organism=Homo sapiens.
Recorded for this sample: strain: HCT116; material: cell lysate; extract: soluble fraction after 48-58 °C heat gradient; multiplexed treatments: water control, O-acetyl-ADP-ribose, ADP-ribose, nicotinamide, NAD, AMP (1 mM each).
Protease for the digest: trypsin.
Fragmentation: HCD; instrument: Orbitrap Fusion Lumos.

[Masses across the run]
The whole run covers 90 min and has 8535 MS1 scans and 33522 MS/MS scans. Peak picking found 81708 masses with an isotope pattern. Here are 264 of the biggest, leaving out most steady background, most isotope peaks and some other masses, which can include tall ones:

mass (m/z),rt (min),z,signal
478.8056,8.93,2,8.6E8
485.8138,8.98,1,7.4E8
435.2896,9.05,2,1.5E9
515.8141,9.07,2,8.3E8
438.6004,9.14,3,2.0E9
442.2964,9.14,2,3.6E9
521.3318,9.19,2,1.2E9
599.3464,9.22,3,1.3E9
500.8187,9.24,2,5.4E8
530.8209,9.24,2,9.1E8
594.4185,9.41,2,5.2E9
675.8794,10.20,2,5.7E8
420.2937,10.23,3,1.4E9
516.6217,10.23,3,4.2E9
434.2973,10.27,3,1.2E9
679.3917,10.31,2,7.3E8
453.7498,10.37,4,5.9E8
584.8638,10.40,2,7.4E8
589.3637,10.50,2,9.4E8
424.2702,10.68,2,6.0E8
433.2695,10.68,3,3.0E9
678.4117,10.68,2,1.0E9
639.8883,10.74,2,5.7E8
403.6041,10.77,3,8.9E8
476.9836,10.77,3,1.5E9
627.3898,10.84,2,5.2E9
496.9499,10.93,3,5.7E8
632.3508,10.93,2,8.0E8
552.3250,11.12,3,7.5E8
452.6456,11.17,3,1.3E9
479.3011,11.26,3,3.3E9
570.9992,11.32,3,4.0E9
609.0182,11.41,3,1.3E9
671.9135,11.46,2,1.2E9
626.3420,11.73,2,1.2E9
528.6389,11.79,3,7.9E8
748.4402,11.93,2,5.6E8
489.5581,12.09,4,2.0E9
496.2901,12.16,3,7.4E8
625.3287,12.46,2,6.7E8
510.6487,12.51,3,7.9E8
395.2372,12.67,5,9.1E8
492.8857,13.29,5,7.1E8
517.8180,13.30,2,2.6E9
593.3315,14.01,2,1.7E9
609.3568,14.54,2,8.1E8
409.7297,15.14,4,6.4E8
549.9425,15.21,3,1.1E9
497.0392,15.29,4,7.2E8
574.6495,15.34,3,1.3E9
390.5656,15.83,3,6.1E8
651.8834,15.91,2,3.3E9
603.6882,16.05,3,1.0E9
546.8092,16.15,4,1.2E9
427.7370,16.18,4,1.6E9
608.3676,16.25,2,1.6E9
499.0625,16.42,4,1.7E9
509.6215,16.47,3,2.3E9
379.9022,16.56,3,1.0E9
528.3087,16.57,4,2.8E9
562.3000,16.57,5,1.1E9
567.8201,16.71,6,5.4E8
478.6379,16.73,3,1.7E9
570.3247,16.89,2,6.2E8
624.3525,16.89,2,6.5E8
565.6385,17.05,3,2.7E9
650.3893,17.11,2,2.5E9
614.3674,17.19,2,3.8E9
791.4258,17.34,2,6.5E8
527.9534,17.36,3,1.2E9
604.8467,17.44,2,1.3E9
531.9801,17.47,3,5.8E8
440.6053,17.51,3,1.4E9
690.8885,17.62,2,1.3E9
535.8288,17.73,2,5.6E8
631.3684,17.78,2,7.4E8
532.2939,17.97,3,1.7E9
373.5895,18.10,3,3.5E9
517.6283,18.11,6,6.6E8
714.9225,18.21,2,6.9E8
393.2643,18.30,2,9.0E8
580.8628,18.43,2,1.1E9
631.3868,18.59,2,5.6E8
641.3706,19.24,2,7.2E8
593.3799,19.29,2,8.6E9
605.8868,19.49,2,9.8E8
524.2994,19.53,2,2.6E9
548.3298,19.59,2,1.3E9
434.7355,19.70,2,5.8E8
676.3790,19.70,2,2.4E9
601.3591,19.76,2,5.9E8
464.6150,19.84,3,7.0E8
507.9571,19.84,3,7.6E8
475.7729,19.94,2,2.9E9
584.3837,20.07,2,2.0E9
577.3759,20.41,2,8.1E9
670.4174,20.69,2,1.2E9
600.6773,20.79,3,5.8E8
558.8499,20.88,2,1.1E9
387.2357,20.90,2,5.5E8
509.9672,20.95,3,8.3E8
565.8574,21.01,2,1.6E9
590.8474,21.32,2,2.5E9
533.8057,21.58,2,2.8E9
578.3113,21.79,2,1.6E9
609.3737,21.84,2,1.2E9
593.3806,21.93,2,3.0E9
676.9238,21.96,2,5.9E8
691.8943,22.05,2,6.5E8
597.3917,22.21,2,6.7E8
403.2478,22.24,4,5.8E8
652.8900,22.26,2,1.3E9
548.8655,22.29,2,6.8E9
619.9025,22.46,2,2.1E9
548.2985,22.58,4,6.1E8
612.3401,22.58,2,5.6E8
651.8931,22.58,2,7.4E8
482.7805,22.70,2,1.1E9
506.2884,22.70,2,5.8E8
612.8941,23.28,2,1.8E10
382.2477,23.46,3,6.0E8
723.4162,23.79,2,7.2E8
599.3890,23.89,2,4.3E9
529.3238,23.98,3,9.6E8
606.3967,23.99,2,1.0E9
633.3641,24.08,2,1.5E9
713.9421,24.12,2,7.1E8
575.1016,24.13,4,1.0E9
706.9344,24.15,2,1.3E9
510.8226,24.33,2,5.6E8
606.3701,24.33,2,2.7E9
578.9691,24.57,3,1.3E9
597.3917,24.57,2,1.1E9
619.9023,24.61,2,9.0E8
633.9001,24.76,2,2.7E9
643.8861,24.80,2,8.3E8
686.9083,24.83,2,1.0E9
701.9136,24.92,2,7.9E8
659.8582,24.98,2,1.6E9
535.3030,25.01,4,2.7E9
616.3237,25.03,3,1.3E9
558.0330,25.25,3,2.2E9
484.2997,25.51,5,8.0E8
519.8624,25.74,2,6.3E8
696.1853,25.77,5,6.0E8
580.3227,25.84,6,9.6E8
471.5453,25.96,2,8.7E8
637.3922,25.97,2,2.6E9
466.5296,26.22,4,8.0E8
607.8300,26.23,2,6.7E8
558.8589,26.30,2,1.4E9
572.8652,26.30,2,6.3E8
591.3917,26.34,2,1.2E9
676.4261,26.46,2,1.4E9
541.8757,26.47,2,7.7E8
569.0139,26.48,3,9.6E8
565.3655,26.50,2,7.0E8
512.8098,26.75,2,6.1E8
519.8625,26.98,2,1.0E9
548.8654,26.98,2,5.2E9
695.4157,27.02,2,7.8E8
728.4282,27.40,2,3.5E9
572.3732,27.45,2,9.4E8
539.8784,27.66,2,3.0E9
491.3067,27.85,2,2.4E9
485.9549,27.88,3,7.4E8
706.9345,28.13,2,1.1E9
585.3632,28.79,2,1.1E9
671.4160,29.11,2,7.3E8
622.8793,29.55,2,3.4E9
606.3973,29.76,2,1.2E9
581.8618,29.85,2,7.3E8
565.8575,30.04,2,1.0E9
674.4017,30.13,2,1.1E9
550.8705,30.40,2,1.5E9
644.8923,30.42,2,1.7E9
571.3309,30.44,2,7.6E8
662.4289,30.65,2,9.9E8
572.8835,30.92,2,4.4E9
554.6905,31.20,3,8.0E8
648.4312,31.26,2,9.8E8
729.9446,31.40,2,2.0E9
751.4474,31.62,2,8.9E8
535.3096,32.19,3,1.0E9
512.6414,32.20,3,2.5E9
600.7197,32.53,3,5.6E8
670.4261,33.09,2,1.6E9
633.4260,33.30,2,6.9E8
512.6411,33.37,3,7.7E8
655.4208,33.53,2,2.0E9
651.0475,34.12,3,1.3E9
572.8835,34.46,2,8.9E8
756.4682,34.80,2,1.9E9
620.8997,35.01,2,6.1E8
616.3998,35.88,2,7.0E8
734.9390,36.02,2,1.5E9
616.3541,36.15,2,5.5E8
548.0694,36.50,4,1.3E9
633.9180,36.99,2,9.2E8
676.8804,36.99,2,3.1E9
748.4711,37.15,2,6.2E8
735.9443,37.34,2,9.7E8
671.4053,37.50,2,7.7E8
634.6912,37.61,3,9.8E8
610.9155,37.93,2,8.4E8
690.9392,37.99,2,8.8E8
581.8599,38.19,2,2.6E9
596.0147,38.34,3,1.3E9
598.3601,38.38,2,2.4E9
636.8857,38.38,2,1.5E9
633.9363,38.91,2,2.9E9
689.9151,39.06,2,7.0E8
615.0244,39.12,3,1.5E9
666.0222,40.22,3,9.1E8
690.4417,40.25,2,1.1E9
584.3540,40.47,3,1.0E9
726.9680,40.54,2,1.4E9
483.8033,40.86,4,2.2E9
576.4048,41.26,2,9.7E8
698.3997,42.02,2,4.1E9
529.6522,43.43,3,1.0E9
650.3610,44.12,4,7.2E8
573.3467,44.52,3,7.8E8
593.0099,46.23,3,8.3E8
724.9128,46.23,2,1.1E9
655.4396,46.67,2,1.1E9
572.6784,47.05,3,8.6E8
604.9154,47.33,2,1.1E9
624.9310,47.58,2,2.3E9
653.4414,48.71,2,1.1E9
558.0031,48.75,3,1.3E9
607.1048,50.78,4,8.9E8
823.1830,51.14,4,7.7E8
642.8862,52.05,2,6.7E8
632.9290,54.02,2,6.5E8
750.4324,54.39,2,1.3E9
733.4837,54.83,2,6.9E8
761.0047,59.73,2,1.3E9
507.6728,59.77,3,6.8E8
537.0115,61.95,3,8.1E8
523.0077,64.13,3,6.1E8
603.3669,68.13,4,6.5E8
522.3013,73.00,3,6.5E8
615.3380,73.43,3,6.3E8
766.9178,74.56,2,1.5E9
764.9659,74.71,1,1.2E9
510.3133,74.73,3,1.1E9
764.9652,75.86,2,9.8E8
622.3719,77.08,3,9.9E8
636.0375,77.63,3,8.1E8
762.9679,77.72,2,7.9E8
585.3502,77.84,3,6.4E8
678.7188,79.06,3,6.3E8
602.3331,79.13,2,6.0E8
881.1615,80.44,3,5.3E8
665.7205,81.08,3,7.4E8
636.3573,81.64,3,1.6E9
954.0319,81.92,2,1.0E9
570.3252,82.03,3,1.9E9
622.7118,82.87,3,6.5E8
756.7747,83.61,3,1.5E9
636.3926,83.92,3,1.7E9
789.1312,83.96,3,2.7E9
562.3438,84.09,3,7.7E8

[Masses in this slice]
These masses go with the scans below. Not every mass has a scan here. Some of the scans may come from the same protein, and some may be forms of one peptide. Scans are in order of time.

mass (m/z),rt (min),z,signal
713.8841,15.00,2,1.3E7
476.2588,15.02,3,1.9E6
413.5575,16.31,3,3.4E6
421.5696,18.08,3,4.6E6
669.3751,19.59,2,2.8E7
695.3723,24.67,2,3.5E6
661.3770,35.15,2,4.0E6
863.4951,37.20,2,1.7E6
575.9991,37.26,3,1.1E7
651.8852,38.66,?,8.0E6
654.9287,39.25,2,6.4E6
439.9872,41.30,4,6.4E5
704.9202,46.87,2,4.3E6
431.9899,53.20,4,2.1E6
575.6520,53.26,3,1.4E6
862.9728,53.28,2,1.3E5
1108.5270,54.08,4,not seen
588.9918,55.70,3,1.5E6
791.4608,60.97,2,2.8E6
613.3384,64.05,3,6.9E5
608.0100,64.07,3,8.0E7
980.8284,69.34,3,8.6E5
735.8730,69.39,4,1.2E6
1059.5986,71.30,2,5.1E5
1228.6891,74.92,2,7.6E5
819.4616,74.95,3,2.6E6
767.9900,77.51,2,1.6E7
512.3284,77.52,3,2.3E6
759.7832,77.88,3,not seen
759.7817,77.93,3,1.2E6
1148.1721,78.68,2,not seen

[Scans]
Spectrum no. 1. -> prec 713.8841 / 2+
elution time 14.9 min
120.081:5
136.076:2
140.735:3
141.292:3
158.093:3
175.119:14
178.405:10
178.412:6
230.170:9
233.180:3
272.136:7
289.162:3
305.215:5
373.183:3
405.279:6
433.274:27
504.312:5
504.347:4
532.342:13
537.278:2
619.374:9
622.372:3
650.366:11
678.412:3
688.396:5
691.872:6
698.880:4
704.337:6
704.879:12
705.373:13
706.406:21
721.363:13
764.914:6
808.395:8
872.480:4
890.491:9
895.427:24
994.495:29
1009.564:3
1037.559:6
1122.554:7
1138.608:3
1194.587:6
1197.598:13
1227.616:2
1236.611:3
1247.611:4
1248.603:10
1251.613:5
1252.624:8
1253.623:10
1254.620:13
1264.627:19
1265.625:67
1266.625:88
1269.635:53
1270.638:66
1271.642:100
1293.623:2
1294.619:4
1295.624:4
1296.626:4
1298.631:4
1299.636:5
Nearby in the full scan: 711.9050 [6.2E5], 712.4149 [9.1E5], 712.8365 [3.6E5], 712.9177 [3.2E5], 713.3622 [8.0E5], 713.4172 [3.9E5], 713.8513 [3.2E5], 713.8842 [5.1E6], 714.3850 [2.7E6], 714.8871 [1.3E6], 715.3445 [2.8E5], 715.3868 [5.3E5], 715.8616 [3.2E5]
Sequences that fit:
#1 [TMTpro]-QVSSPSFTNR, very strong
Ion assignments: 120.081 (immonium F), 158.093 (y1-NH3), 175.119 (y1), 272.136 (y2-NH3), 289.162 (y2), 305.215 (intact tag), 373.183 (y3-NH3), 405.279 (a1), 433.274 (b1), 504.347 (a2), 532.342 (b2), 537.278 (y4), 619.374 (b3), 678.412 (a4), 688.396 (b4-H2O), 704.337 (y6-NH3), 704.879 (precursor-H2O++), 705.373 (precursor-NH3++), 706.406 (b4), 721.363 (y6), 808.395 (y7), 872.480 (b6-H2O), 890.491 (b6), 895.427 (y8), 994.495 (y9), 1009.564 (a7), 1037.559 (b7), 1138.608 (b8)

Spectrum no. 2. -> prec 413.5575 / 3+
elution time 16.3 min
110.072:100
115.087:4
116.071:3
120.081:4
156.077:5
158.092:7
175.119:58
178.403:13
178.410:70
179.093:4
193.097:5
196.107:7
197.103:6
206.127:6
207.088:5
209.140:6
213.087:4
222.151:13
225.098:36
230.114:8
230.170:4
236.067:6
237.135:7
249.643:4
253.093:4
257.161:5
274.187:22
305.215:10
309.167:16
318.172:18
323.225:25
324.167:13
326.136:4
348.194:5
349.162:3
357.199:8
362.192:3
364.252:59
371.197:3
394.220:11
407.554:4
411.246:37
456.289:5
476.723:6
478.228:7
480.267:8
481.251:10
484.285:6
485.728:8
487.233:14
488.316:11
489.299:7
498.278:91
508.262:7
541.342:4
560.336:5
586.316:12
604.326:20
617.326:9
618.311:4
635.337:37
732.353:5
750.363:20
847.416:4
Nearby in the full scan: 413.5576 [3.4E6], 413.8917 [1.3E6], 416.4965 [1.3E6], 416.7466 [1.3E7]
Sequences that fit:
#1 [TMTpro]-SPDHSHVR, very strong
Ion assignments: 110.072 (immonium H), 158.092 (y1-NH3), 175.119 (y1), 197.103 (internal HS-CO), 206.127 (y3++), 207.088 (internal HS-H2O), 209.140 (internal HV-CO), 213.087 (internal PD), 225.098 (internal HS), 237.135 (internal HV), 249.643 (y4++), 253.093 (internal DH), 257.161 (y2-NH3), 274.187 (y2), 305.215 (intact tag), 309.167 (y5-H2O++), 318.172 (y5++), 324.167 (internal SHV), 362.192 (b4-H2O++), 364.252 (a1), 371.197 (b4++), 394.220 (y3-NH3), 407.554 (precursor-H2O+++), 411.246 (y3), 480.267 (y4-H2O), 481.251 (y4-NH3), 489.299 (b2), 498.278 (y4), 586.316 (b3-H2O), 604.326 (b3), 617.326 (y5-H2O), 618.311 (y5-NH3), 635.337 (y5), 732.353 (y6-H2O), 750.363 (y6), 847.416 (y7)

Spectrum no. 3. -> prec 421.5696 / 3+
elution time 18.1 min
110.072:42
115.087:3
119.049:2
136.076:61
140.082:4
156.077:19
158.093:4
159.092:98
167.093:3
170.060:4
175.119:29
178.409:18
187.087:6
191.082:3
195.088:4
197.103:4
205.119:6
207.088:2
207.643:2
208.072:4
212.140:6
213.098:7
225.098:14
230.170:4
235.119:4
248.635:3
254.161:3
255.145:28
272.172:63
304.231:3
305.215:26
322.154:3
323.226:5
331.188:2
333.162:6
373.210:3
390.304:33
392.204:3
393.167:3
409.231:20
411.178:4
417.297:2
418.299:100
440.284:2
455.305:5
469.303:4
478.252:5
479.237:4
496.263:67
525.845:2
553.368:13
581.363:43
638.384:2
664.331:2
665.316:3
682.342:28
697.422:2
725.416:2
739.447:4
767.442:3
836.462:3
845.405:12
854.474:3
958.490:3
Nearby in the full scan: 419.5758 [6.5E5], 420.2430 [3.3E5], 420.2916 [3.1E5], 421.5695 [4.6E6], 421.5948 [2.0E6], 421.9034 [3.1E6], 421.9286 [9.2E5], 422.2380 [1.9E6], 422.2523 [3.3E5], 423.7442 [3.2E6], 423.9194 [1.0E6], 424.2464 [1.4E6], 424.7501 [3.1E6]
Sequences that fit:
#1 [TMTpro]-LYWSHPR, very strong
Ion assignments: 110.072 (immonium H), 136.076 (immonium Y), 158.093 (y1-NH3), 159.092 (immonium W), 175.119 (y1), 197.103 (internal SH-CO), 205.119 (y3++), 207.088 (internal SH-H2O), 225.098 (internal SH), 235.119 (internal HP), 248.635 (y4++), 254.161 (y2-H2O), 255.145 (y2-NH3), 272.172 (y2), 305.215 (intact tag), 322.154 (internal SHP), 333.162 (y5-NH3++), 390.304 (a1), 392.204 (y3-NH3), 393.167 (internal WSH-H2O), 409.231 (y3), 411.178 (internal WSH), 418.299 (b1), 478.252 (y4-H2O), 479.237 (y4-NH3), 496.263 (y4), 553.368 (a2), 581.363 (b2), 664.331 (y5-H2O), 665.316 (y5-NH3), 682.342 (y5), 739.447 (a3), 767.442 (b3), 836.462 (b4-H2O), 845.405 (y6), 854.474 (b4)

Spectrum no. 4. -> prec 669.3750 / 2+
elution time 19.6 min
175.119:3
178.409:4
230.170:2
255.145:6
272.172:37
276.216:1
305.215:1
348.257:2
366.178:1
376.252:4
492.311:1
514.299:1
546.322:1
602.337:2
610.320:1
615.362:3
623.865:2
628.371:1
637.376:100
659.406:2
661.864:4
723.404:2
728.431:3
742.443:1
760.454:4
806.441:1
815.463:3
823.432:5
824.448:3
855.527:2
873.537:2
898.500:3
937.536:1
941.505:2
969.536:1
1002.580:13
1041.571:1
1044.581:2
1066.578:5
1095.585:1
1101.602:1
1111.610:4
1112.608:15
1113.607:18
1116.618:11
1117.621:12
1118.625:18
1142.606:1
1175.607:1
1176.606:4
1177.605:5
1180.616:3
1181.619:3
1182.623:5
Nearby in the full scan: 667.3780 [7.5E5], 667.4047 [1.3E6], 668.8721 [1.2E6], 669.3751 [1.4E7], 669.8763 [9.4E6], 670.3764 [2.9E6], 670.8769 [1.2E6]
Sequences that fit:
#1 [TMTpro]-AM[Oxidation]SLTIEPR, very strong
Ion assignments: 175.119 (y1), 255.145 (y2-NH3), 272.172 (y2), 305.215 (intact tag), 348.257 (a1), 376.252 (b1), 514.299 (y4), 546.322 (b3-CH4SO), 610.320 (b3), 637.376 (precursor-CH4SO++), 659.406 (b4-CH4SO), 723.404 (b4), 728.431 (y6), 760.454 (b5-CH4SO), 806.441 (b5-H2O), 815.463 (y7), 824.448 (b5), 873.537 (b6-CH4SO), 898.500 (y8-CH4SO), 937.536 (b6), 1002.580 (b7-CH4SO), 1066.578 (b7)

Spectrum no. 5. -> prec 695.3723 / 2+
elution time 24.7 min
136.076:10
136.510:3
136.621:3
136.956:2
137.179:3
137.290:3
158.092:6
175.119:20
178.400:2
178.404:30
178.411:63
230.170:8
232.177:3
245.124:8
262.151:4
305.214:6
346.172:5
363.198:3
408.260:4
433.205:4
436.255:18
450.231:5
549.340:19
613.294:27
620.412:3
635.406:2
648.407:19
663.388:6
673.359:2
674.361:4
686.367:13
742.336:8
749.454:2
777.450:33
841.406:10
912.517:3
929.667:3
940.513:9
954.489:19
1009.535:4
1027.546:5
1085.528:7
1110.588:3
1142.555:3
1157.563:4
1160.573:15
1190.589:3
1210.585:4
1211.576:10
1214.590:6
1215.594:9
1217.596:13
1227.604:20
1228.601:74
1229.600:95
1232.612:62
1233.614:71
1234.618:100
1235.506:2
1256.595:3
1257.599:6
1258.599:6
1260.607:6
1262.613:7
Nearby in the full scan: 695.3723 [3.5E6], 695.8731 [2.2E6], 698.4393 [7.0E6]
Sequences that fit:
#1 [TMTpro]-MLISSEYSR, moderate
Ion assignments: 136.076 (immonium Y), 158.092 (y1-NH3), 175.119 (y1), 245.124 (y2-NH3), 262.151 (y2), 305.214 (intact tag), 408.260 (a1), 436.255 (b1), 549.340 (b2), 686.367 (precursor-H2O++), 749.454 (b4), 841.406 (y7), 954.489 (y8), 1110.588 (b7-H2O)

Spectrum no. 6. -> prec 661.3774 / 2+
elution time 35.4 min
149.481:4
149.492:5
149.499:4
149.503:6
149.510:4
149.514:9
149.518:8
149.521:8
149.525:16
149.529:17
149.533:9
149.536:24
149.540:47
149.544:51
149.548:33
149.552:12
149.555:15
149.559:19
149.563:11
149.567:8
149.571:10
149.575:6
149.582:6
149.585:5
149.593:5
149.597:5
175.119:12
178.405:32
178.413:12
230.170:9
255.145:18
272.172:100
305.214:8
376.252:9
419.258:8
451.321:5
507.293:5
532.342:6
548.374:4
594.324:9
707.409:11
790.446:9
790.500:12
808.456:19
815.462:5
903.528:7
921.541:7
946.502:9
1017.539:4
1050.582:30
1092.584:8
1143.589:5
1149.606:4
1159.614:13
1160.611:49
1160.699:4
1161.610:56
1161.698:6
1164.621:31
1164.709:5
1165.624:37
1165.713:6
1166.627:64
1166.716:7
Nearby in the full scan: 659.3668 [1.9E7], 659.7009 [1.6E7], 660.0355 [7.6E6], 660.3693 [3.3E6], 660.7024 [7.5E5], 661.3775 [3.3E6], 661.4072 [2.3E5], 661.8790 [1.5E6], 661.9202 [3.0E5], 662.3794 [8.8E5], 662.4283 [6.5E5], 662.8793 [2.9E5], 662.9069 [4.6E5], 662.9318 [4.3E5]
Relative to scan 4, the neutral mass is about 16.00 Da lighter. Recurring here: scan 4's b1, y1, y2 and y7. Shifted by that mass: scan 4's b3 to 594.324, b4 to 707.409, b5 to 808.456, b6 to 921.541, b7 to 1050.582.
Sequences that fit:
#1 [TMTpro]-AMSLTIEPR, very strong
Ion assignments: 175.119 (y1), 255.145 (y2-NH3), 272.172 (y2), 305.214 (intact tag), 376.252 (b1), 507.293 (b2), 594.324 (b3), 707.409 (b4), 790.446 (b5-H2O), 808.456 (b5), 815.462 (y7), 903.528 (b6-H2O), 921.541 (b6), 946.502 (y8), 1050.582 (b7)

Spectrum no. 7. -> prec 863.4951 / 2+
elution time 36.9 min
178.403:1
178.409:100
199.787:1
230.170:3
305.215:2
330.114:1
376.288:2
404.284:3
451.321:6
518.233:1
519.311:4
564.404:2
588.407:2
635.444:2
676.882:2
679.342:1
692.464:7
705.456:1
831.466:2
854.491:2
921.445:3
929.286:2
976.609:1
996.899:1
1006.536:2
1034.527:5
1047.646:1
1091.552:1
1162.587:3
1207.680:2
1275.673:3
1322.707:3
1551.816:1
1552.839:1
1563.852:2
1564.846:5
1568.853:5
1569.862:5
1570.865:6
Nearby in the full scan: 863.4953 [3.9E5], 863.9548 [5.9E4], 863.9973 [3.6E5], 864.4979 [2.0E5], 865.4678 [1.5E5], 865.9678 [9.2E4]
Sequences that fit:
#1 [TMTpro]-VDC[Carbamidomethyl]ANGIGALK[TMTpro], very strong
Ion assignments: 305.215 (intact tag), 376.288 (a1), 404.284 (b1), 451.321 (y1), 519.311 (b2), 564.404 (y2), 635.444 (y3), 679.342 (b3), 692.464 (y4), 854.491 (precursor-H2O++), 921.445 (b6), 976.609 (y7), 1006.536 (a7), 1034.527 (b7), 1047.646 (y8), 1091.552 (b8), 1162.587 (b9), 1207.680 (y9), 1275.673 (b10), 1322.707 (y10)

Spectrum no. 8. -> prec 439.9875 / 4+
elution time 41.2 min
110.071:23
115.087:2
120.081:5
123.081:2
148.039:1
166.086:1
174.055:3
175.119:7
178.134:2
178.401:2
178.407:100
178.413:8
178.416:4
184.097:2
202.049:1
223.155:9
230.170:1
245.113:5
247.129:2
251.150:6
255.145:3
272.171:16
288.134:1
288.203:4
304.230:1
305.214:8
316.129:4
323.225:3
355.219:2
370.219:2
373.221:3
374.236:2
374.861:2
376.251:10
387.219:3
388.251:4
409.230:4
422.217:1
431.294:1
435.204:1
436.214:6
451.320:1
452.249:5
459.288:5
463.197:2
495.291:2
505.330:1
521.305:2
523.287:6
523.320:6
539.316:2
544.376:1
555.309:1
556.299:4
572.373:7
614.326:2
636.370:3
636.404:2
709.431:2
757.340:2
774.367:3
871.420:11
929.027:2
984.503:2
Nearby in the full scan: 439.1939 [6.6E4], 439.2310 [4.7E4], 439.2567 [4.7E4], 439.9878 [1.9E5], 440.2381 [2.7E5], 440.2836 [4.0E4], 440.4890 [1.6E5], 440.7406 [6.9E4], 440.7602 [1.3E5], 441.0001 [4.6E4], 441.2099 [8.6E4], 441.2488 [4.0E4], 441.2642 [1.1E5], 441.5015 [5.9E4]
Sequences that fit:
#1 [TMTpro]-M[Oxidation]ALHLPW[Dioxidation]FHPR, strong
Ion assignments: 110.071 (immonium H), 120.081 (immonium F), 175.119 (y1), 255.145 (y2-NH3), 272.171 (y2), 305.214 (intact tag), 387.219 (b4++), 409.230 (y3), 436.214 (y6++), 452.249 (b1), 459.288 (b2-CH4SO), 463.197 (internal PW[Dioxidation]F), 495.291 (a2), 523.287 (b2), 556.299 (y4), 572.373 (b3-CH4SO), 636.370 (b3), 709.431 (b4-CH4SO), 757.340 (y5-NH3), 774.367 (y5), 871.420 (y6), 984.503 (y7)

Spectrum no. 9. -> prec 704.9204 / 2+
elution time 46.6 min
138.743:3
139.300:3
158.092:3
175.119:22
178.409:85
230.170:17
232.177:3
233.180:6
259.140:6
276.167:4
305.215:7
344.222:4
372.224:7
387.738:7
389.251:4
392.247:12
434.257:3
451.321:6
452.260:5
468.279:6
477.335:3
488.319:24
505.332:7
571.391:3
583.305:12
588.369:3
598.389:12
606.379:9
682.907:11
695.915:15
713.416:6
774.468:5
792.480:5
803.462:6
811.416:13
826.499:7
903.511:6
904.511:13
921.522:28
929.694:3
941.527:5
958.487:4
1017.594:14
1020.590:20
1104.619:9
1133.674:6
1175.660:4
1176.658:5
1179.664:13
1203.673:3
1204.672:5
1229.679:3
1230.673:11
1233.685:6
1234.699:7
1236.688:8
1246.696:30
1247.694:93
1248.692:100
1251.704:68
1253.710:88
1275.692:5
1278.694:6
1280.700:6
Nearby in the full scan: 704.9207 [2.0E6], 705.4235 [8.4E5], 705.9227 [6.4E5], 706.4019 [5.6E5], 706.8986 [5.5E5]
Sequences that fit:
#1 [TMTpro]-SLTVSEVLTR, very strong
Ion assignments: 158.092 (y1-NH3), 175.119 (y1), 259.140 (y2-NH3), 276.167 (y2), 305.215 (intact tag), 372.224 (y3-NH3), 389.251 (y3), 392.247 (b1), 477.335 (a2), 488.319 (y4), 505.332 (b2), 588.369 (b3-H2O), 606.379 (b3), 695.915 (precursor-H2O++), 774.468 (b5-H2O), 792.480 (b5), 803.462 (y7), 903.511 (b6-H2O), 904.511 (y8), 921.522 (b6), 1017.594 (y9), 1020.590 (b7), 1133.674 (b8)

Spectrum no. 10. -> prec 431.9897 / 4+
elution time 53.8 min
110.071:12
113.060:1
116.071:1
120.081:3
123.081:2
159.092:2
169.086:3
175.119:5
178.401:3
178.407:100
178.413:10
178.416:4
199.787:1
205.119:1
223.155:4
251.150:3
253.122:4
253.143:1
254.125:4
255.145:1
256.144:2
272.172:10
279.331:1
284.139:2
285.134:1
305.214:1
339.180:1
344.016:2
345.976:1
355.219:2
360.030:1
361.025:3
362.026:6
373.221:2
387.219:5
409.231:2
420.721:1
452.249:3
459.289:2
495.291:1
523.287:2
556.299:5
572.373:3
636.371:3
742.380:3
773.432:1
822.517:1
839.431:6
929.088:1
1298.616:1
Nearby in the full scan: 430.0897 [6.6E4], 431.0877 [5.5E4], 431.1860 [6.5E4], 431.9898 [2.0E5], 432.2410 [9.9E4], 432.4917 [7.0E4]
Relative to scan 8, the neutral mass is about 31.99 Da lighter. Shared peaks include scan 8's b1, b2, b3, b4++, y1, y2, y3 and y4. Moved by the same mass: that scan's y5 to 742.380, y6 to 839.431.
Sequences that fit:
#1 [TMTpro]-M[Oxidation]ALHLPWFHPR, very strong
Ion assignments: 110.071 (immonium H), 120.081 (immonium F), 159.092 (immonium W), 175.119 (y1), 205.119 (y3++), 255.145 (y2-NH3), 272.172 (y2), 305.214 (intact tag), 387.219 (b4++), 409.231 (y3), 452.249 (b1), 459.289 (b2-CH4SO), 495.291 (a2), 523.287 (b2), 556.299 (y4), 572.373 (b3-CH4SO), 636.371 (b3), 742.380 (y5), 773.432 (b4), 822.517 (b5-CH4SO), 839.431 (y6)

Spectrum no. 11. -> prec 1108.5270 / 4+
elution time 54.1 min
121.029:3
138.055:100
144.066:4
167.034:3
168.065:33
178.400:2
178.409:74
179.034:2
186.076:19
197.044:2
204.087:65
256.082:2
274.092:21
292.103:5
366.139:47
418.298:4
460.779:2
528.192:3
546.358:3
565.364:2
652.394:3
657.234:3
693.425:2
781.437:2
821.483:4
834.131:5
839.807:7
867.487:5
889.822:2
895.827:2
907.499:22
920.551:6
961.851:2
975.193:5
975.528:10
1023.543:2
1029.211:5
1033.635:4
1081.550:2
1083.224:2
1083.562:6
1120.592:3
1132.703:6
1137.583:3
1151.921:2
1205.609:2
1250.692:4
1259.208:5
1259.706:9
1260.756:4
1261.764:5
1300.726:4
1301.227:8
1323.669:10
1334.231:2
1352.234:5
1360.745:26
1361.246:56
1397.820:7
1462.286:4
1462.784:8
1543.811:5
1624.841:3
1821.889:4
Sequences that fit:
#1 [TMTpro]-LQFQVLVQHPQN[Glycan:HexNAc4Hex5NeuAc1]ESNK[TMTpro], strong
Ion assignments: 138.055 (HexNAc fragment oxonium), 144.066 (HexNAc fragment oxonium), 168.065 (HexNAc-2H2O oxonium), 186.076 (HexNAc-H2O oxonium), 204.087 (HexNAc oxonium), 274.092 (NeuAc-H2O oxonium), 292.103 (NeuAc oxonium), 366.139 (HexHexNAc oxonium), 418.298 (b1), 528.192 (Hex2HexNAc oxonium), 546.358 (b2), 565.364 (y2), 652.394 (y3), 657.234 (HexHexNAcNeuAc oxonium), 693.425 (b3), 781.437 (y4), 821.483 (b4), 839.807 (Y0+++), 907.499 (Y1+++), 920.551 (b5), 975.193 (Y2+++), 975.528 (Y2+++ M+1), 1023.543 (y6), 1029.211 (Y3+++), 1033.635 (b6), 1083.224 (Y4+++), 1083.562 (Y4+++ M+1), 1120.592 (y7), 1132.703 (b7), 1259.208 (Y0++), 1259.706 (Y0++ M+1), 1260.756 (b8), 1261.764 (b8 M+1), 1360.745 (Y1++), 1361.246 (Y1++ M+1), 1397.820 (b9), 1462.286 (Y2++), 1462.784 (Y2++ M+1)

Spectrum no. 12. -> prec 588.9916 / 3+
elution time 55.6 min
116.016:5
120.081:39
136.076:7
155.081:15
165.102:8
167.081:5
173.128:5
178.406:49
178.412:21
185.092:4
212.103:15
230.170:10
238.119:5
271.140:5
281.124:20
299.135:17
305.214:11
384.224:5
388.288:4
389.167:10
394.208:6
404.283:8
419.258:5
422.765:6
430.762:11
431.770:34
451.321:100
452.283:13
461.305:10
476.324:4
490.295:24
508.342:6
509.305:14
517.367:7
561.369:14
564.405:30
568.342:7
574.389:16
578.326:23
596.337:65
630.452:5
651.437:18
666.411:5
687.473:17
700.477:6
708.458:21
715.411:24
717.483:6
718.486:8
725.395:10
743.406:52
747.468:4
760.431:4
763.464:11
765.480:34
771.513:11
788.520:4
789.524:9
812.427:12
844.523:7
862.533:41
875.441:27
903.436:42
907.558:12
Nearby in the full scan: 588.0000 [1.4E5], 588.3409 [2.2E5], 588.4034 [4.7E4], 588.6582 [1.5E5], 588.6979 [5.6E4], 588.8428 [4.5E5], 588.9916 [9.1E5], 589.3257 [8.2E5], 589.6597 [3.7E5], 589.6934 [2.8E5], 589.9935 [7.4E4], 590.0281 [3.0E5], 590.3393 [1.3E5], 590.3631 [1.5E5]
Sequences that fit:
#1 [TMTpro]-FGSFC[Carbamidomethyl]PGGSIK[TMTpro], very strong
Ion assignments: 120.081 (immonium F), 155.081 (internal PG), 212.103 (internal PGG), 299.135 (internal PGGS), 305.214 (intact tag), 422.765 (y6-H2O++), 431.770 (y6++), 451.321 (y1), 452.283 (b1), 509.305 (b2), 564.405 (y2), 568.342 (a3), 578.326 (b3-H2O), 596.337 (b3), 651.437 (y3), 708.458 (y4), 715.411 (a4), 725.395 (b4-H2O), 743.406 (b4), 747.468 (y5-H2O), 765.480 (y5), 844.523 (y6-H2O), 862.533 (y6), 875.441 (a5), 903.436 (b5)

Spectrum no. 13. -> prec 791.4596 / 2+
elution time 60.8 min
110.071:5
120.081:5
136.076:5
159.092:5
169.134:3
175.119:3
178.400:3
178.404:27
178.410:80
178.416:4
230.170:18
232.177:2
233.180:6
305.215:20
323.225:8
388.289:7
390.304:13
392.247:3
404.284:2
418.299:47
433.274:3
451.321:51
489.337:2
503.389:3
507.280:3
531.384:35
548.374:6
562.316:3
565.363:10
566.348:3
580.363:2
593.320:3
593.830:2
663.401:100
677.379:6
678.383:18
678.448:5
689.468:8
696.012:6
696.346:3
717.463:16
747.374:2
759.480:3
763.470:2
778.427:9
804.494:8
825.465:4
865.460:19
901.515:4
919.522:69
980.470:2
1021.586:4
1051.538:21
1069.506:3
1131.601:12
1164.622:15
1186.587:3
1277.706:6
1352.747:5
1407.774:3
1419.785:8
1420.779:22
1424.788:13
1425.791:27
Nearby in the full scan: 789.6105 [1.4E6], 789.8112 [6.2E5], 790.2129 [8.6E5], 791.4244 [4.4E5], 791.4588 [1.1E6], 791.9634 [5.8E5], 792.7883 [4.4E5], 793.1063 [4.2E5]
Sequences that fit:
#1 [TMTpro]-LLWSDPDK[TMTpro], very strong
Ion assignments: 159.092 (immonium W), 305.215 (intact tag), 390.304 (a1), 418.299 (b1), 451.321 (y1), 503.389 (a2), 531.384 (b2), 566.348 (y2), 663.401 (y3), 689.468 (a3), 717.463 (b3), 778.427 (y4), 804.494 (b4), 865.460 (y5), 901.515 (b5-H2O), 919.522 (b5), 1051.538 (y6), 1131.601 (b7), 1164.622 (y7)

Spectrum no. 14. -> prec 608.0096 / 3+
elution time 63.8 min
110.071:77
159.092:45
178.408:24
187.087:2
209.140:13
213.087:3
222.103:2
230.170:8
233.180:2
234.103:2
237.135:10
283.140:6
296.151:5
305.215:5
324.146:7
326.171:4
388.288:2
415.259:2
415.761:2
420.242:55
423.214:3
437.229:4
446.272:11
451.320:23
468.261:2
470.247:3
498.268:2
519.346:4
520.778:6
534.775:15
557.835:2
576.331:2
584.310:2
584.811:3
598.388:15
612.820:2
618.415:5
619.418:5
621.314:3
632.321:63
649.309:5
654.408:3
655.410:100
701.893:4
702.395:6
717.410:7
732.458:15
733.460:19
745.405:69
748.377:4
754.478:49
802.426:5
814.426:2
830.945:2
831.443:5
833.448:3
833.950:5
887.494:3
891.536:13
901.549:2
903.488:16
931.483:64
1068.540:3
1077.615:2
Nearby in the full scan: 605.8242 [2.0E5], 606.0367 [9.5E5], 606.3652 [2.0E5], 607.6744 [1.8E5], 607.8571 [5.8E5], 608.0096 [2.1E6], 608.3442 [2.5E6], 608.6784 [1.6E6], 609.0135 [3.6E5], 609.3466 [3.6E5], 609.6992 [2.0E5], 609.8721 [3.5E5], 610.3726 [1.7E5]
Sequences that fit:
#1 [TMTpro]-DPDIWHVGFK[TMTpro], very strong
Ion assignments: 110.071 (immonium H), 159.092 (immonium W), 209.140 (internal HV-CO), 213.087 (internal PD), 237.135 (internal HV), 296.151 (internal WH-CO), 305.215 (intact tag), 324.146 (internal WH), 326.171 (internal PDI), 420.242 (b1), 423.214 (internal WHV), 437.229 (internal IWH), 446.272 (y5++), 451.320 (y1), 534.775 (b6++), 584.310 (b7++), 584.811 (b7++ M+1), 598.388 (y2), 612.820 (b8++), 632.321 (b3), 649.309 (internal PDIWH), 655.410 (y3), 701.893 (y9++), 702.395 (y9++ M+1), 717.410 (a4), 745.405 (b4), 748.377 (internal PDIWHV), 754.478 (y4), 891.536 (y5), 903.488 (a5), 931.483 (b5), 1068.540 (b6), 1077.615 (y6)

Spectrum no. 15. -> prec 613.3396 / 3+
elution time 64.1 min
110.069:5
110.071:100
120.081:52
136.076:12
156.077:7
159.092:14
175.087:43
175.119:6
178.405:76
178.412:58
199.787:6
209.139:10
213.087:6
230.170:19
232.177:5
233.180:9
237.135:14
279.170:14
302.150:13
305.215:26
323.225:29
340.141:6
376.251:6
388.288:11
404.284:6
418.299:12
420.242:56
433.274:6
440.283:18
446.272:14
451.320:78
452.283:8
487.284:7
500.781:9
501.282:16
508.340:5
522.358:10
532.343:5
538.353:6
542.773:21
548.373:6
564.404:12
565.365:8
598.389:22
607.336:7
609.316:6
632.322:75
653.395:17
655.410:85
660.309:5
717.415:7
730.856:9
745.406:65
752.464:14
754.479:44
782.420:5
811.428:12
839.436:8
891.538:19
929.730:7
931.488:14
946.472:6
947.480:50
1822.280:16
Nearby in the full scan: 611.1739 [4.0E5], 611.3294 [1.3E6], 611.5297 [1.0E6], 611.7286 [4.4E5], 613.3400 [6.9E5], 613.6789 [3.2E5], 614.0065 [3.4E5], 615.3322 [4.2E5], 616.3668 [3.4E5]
Relative to scan 14, the neutral mass is about 15.99 Da heavier. The peaks in common include that scan's b3, b4, y1, y2, y3, y4, y5 and y5++. Shifted by that mass, divided by the ion's charge: scan 14's b5 to 947.480, b6++ to 542.773.
Sequences that fit:
#1 [TMTpro]-DPDIW[Oxidation]HVGFK[TMTpro], strong
Ion assignments: 110.071 (immonium H), 120.081 (immonium F), 159.092 (immonium W), 209.139 (internal HV-CO), 213.087 (internal PD), 237.135 (internal HV), 305.215 (intact tag), 340.141 (internal W[Oxidation]H), 420.242 (b1), 446.272 (y5++), 451.320 (y1), 542.773 (b6++), 598.389 (y2), 607.336 (precursor-H2O+++), 632.322 (b3), 655.410 (y3), 717.415 (a4), 745.406 (b4), 754.479 (y4), 891.538 (y5), 947.480 (b5)

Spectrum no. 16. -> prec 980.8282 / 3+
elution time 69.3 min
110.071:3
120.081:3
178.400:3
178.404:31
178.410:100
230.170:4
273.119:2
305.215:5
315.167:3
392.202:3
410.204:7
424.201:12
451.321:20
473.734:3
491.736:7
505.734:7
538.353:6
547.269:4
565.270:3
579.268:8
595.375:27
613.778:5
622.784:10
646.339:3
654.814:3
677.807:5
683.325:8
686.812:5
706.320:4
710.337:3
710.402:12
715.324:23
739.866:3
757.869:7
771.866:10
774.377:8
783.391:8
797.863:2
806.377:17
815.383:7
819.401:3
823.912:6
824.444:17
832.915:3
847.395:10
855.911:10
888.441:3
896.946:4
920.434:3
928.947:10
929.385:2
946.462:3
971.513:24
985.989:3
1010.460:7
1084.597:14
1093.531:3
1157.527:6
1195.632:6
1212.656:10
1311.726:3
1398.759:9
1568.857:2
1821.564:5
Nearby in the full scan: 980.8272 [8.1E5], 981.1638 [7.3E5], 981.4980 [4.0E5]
Sequences that fit:
#1 [TMTpro]-EM[Oxidation]EHYFSQGLSVQLFNDGSK[TMTpro], very strong
Ion assignments: 110.071 (immonium H), 120.081 (immonium F), 273.119 (internal SQG), 305.215 (intact tag), 315.167 (internal SVQ), 424.201 (b4++), 451.321 (y1), 505.734 (b5++), 538.353 (y2), 579.268 (b6++), 595.375 (y3), 613.778 (b7-H2O++), 622.784 (b7++), 646.339 (b3-CH4SO), 677.807 (b8-H2O++), 686.812 (b8++), 706.320 (b9-H2O++), 710.337 (b3), 710.402 (y4), 715.324 (b9++), 771.866 (b10++), 806.377 (b11-H2O++), 815.383 (b11++), 819.401 (a4), 824.444 (y5), 847.395 (b4), 855.911 (b12-H2O++), 920.434 (b13-NH3++), 928.947 (b13++), 946.462 (b5-CH4SO), 971.513 (y6), 1010.460 (b5), 1084.597 (y7), 1093.531 (b6-CH4SO), 1157.527 (b6), 1195.632 (y8-NH3), 1212.656 (y8), 1311.726 (y9), 1398.759 (y10), 1568.857 (y12)

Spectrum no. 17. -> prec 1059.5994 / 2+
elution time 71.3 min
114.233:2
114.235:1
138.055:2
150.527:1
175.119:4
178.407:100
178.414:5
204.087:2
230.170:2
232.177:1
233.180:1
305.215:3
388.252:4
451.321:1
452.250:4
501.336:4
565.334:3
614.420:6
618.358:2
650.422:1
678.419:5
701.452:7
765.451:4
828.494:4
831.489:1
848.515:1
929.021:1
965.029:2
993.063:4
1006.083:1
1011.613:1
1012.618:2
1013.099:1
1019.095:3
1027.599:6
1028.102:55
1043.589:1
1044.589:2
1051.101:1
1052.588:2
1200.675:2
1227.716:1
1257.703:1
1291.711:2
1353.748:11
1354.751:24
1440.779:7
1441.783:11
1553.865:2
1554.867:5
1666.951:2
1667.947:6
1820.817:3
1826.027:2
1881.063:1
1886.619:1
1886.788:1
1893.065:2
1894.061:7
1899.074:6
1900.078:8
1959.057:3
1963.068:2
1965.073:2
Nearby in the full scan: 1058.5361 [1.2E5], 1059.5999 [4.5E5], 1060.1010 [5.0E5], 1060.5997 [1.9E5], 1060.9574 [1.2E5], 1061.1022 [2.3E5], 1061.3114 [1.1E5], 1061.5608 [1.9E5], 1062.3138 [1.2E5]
Sequences that fit:
#1 [TMTpro]-M[Oxidation]LLSPGGVSQPLTASLAR, strong
Ion assignments: 175.119 (y1), 305.215 (intact tag), 452.250 (b1), 501.336 (b2-CH4SO), 565.334 (b2), 614.420 (b3-CH4SO), 618.358 (y6), 650.422 (a3), 678.419 (b3), 701.452 (b4-CH4SO), 765.451 (b4), 828.494 (y8), 1011.613 (b8-CH4SO), 1027.599 (precursor-CH4SO++), 1043.589 (y10), 1353.748 (y14), 1440.779 (y15), 1441.783 (y15 M+1), 1553.865 (y16), 1666.951 (y17)

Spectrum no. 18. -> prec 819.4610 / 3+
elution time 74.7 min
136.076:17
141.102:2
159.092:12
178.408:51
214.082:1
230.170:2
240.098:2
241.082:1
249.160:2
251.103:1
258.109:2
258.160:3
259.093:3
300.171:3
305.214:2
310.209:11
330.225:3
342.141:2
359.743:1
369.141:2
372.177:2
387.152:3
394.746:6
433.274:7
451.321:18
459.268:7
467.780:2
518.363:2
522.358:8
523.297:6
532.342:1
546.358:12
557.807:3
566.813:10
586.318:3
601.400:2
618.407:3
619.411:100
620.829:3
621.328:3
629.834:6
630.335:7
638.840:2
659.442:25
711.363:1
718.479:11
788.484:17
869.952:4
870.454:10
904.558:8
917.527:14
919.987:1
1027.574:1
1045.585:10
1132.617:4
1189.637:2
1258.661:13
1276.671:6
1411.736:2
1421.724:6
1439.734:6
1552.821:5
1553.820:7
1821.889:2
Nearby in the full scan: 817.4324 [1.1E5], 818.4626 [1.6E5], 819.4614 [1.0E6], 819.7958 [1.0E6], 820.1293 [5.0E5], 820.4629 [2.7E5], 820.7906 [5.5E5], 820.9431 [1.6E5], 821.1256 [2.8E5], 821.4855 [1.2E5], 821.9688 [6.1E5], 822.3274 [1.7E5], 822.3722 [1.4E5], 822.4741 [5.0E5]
Sequences that fit:
#1 [TMTpro]-QIIEEQSGSYIWVPAK[TMTpro], very strong
Ion assignments: 136.076 (immonium Y), 159.092 (immonium W), 240.098 (internal EQ-H2O), 241.082 (internal EE-H2O), 251.103 (internal SY), 258.109 (internal EQ), 259.093 (internal EE), 300.171 (internal IW), 305.214 (intact tag), 310.209 (y3++), 359.743 (y4++), 369.141 (internal EEQ-H2O), 372.177 (internal IEE), 387.152 (internal EEQ), 433.274 (b1), 451.321 (y1), 518.363 (a2), 522.358 (y2), 546.358 (b2), 601.400 (y3-H2O), 619.411 (y3), 659.442 (b3), 718.479 (y4), 788.484 (b4), 904.558 (y5), 917.527 (b5), 1027.574 (b6-H2O), 1045.585 (b6), 1132.617 (b7), 1189.637 (b8), 1258.661 (b9-H2O), 1276.671 (b9), 1411.736 (a10), 1421.724 (b10-H2O), 1439.734 (b10), 1552.821 (b11), 1553.820 (b11 M+1)

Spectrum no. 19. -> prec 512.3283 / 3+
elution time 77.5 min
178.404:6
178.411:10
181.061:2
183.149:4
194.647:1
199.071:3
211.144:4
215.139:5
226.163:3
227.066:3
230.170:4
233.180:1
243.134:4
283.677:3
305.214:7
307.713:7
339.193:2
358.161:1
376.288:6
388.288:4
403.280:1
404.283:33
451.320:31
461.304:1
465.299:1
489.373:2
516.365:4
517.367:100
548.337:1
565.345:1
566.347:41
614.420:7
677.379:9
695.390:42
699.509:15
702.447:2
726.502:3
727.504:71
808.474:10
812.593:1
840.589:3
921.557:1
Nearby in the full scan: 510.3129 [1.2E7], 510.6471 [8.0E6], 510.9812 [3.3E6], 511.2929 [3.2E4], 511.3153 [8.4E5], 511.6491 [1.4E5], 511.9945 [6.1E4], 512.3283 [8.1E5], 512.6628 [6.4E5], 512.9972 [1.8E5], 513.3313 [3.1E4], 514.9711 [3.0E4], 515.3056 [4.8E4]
Sequences that fit:
#1 [TMTpro]-VLPLLEDK[TMTpro], strong
Ion assignments: 183.149 (internal LP-CO), 211.144 (internal LP), 215.139 (internal LE-CO), 226.163 (y1++), 243.134 (internal LE), 283.677 (y2++), 305.214 (intact tag), 339.193 (y3-H2O++), 358.161 (internal LED), 376.288 (a1), 404.283 (b1), 451.320 (y1), 489.373 (a2), 517.367 (b2), 548.337 (y2-H2O), 566.347 (y2), 614.420 (b3), 677.379 (y3-H2O), 695.390 (y3), 699.509 (a4), 727.504 (b4), 808.474 (y4), 812.593 (a5), 840.589 (b5), 921.557 (y5)

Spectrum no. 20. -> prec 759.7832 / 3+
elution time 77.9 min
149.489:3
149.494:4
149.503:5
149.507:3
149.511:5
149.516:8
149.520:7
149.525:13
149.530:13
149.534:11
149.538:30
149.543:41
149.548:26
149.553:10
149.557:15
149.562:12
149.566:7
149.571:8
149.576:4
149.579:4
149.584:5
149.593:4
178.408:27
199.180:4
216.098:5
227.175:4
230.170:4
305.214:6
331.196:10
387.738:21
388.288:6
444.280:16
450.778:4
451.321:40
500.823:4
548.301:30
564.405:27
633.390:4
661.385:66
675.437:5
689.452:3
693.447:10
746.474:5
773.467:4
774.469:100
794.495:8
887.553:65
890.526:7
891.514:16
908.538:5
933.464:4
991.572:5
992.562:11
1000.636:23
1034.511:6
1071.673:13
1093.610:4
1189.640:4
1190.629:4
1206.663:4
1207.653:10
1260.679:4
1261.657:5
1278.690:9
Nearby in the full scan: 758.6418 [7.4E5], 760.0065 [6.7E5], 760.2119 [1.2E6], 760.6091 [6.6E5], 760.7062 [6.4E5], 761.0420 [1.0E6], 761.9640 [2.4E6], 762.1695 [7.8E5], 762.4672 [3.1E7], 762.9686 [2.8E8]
Sequences that fit:
#1 [TMTpro]-NEIIILANTT[Dehydrated]NTELK[TMTpro], weak
#2 [TMTpro]-NEIIILANT[Dehydrated]TNTELK[TMTpro], very weak
Ion assignments for the first candidate: 199.180 (internal II-CO), 216.098 (internal NT), 227.175 (internal II), 305.214 (intact tag), 451.321 (y1), 548.301 (b2), 564.405 (y2), 633.390 (a3), 661.385 (b3), 675.437 (y3-H2O), 693.447 (y3), 746.474 (a4), 774.469 (b4), 794.495 (y4), 887.553 (b5), 890.526 (y5-H2O), 891.514 (y5-NH3), 908.538 (y5), 991.572 (y6), 1000.636 (b6), 1071.673 (b7), 1189.640 (y8-NH3), 1206.663 (y8), 1260.679 (y9-NH3)

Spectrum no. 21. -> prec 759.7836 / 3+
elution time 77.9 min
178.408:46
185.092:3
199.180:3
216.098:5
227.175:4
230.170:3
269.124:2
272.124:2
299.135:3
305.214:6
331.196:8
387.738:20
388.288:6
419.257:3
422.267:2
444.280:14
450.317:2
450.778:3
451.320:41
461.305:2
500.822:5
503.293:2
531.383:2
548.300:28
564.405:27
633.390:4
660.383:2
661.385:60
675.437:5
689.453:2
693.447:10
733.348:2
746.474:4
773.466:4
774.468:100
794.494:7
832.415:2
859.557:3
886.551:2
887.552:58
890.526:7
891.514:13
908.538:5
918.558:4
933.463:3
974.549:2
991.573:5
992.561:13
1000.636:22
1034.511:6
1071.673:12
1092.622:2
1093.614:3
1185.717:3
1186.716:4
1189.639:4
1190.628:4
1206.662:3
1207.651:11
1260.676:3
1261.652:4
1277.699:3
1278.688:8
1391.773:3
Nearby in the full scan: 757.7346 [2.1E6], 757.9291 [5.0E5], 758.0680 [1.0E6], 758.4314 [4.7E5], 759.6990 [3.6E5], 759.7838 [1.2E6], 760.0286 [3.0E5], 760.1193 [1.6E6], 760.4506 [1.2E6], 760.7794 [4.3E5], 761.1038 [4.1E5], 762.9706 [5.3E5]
Sequences that fit:
#1 [TMTpro]-NEIIILANTT[Dehydrated]NTELK[TMTpro], strong
Ion assignments: 185.092 (internal TT[Dehydrated]), 199.180 (internal II-CO), 216.098 (internal NT), 227.175 (internal II), 299.135 (internal NTT[Dehydrated]), 305.214 (intact tag), 419.257 (b1), 451.320 (y1), 548.300 (b2), 564.405 (y2), 633.390 (a3), 661.385 (b3), 675.437 (y3-H2O), 693.447 (y3), 746.474 (a4), 774.468 (b4), 794.494 (y4), 859.557 (a5), 887.552 (b5), 890.526 (y5-H2O), 891.514 (y5-NH3), 908.538 (y5), 974.549 (y6-NH3), 991.573 (y6), 1000.636 (b6), 1071.673 (b7), 1092.622 (y7), 1185.717 (b8), 1186.716 (b8 M+1), 1189.639 (y8-NH3), 1206.662 (y8), 1260.676 (y9-NH3), 1277.699 (y9)

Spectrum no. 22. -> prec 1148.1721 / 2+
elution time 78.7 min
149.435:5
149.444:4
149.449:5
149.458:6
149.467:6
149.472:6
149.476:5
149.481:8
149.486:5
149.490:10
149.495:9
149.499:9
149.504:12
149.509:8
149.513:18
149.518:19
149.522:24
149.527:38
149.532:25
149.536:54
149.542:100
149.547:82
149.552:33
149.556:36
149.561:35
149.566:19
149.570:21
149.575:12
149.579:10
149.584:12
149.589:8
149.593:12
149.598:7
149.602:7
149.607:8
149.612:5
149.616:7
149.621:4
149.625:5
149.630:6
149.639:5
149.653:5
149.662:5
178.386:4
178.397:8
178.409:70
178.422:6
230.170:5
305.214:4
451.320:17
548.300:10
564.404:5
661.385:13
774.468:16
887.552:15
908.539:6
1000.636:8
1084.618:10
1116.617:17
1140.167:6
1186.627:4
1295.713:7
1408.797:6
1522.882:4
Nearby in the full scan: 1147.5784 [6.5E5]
Relative to scan 21, this peptide measures about 18.00 Da heavier. Recurring here: that scan's b2, b3, b4, b5, b6, y1, y2 and y5. Shifted by that mass: scan 21's y9 to 1295.713.
Sequences that fit:
#1 [TMTpro]-NEIIILANTTNTELK[TMTpro], strong
Ion assignments: 305.214 (intact tag), 451.320 (y1), 548.300 (b2), 564.404 (y2), 661.385 (b3), 774.468 (b4), 887.552 (b5), 908.539 (y5), 1000.636 (b6), 1295.713 (y9), 1408.797 (y10)

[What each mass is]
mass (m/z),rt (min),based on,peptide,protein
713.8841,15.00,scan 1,[TMTpro]-QVSSPSFTNR,LUZP1
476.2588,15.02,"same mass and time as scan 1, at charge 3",[TMTpro]-QVSSPSFTNR,LUZP1
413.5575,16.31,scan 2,[TMTpro]-SPDHSHVR,TWF1
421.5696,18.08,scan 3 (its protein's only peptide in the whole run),[TMTpro]-LYWSHPR,RPS29 (rests on one peptide)
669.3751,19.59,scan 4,[TMTpro]-AM[Oxidation]SLTIEPR,CDCP1
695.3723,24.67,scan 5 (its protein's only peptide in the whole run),[TMTpro]-MLISSEYSR (uncertain),"CFAP54, if the peptide is right (rests on one peptide)"
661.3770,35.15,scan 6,[TMTpro]-AMSLTIEPR,CDCP1
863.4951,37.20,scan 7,[TMTpro]-VDC[Carbamidomethyl]ANGIGALK[TMTpro],PGM3
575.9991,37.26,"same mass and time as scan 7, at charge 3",[TMTpro]-VDC[Carbamidomethyl]ANGIGALK[TMTpro],PGM3
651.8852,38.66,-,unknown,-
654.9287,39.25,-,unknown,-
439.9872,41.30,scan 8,[TMTpro]-M[Oxidation]ALHLPW[Dioxidation]FHPR,CDCP1
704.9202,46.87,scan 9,[TMTpro]-SLTVSEVLTR,LUZP1
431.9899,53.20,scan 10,[TMTpro]-M[Oxidation]ALHLPWFHPR,CDCP1
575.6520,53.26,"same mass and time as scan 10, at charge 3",[TMTpro]-M[Oxidation]ALHLPWFHPR,CDCP1
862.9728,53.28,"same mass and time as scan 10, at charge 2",[TMTpro]-M[Oxidation]ALHLPWFHPR,CDCP1
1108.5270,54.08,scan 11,[TMTpro]-LQFQVLVQHPQN[Glycan:HexNAc4Hex5NeuAc1]ESNK[TMTpro],CDCP1
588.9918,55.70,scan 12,[TMTpro]-FGSFC[Carbamidomethyl]PGGSIK[TMTpro],CDCP1
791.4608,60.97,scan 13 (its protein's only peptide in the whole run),[TMTpro]-LLWSDPDK[TMTpro],PPP1CA (or a close relative) (rests on one peptide)
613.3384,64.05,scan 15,[TMTpro]-DPDIW[Oxidation]HVGFK[TMTpro],FTO
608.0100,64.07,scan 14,[TMTpro]-DPDIWHVGFK[TMTpro],FTO
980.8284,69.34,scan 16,[TMTpro]-EM[Oxidation]EHYFSQGLSVQLFNDGSK[TMTpro],PGM3
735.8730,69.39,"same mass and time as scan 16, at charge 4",[TMTpro]-EM[Oxidation]EHYFSQGLSVQLFNDGSK[TMTpro],PGM3
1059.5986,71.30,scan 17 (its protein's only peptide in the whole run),[TMTpro]-M[Oxidation]LLSPGGVSQPLTASLAR,CCDC137 (rests on one peptide)
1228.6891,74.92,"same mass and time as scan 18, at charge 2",[TMTpro]-QIIEEQSGSYIWVPAK[TMTpro],DLG1
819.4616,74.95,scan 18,[TMTpro]-QIIEEQSGSYIWVPAK[TMTpro],DLG1
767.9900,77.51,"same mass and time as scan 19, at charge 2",[TMTpro]-VLPLLEDK[TMTpro],TWF1 (or a close relative)
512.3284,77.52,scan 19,[TMTpro]-VLPLLEDK[TMTpro],TWF1 (or a close relative)
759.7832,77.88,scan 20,[TMTpro]-NEIIILANTT[Dehydrated]NTELK[TMTpro] (site uncertain),TWF1
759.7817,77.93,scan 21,[TMTpro]-NEIIILANTT[Dehydrated]NTELK[TMTpro],TWF1
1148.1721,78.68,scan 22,[TMTpro]-NEIIILANTTNTELK[TMTpro],TWF1

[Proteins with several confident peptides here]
- Scans 1 and 9: 2 peptides of Leucine zipper protein 1 (LUZP1, Q86V48). These scans cover residues 420-429 and 996-1005 of its 1076 residues.
- Scans 2, 19, 20, 21 and 22: 3 peptides of Twinfilin-1 (TWF1, Q12792). These scans cover residues 57-64, 89-96 and 209-223 of its 350 residues. 1 of the peptides could also come from a close relative.
- Scans 4, 6, 8, 10, 11 and 12: 4 peptides of CUB domain-containing protein 1 (CDCP1, Q9H5V8). These scans cover residues 194-204, 328-343, 354-362 and 495-505 of its 836 residues.
- Scans 7 and 16: 2 peptides of Phosphoacetylglucosamine mutase (PGM3, O95394). These scans cover residues 210-220 and 223-242 of its 542 residues.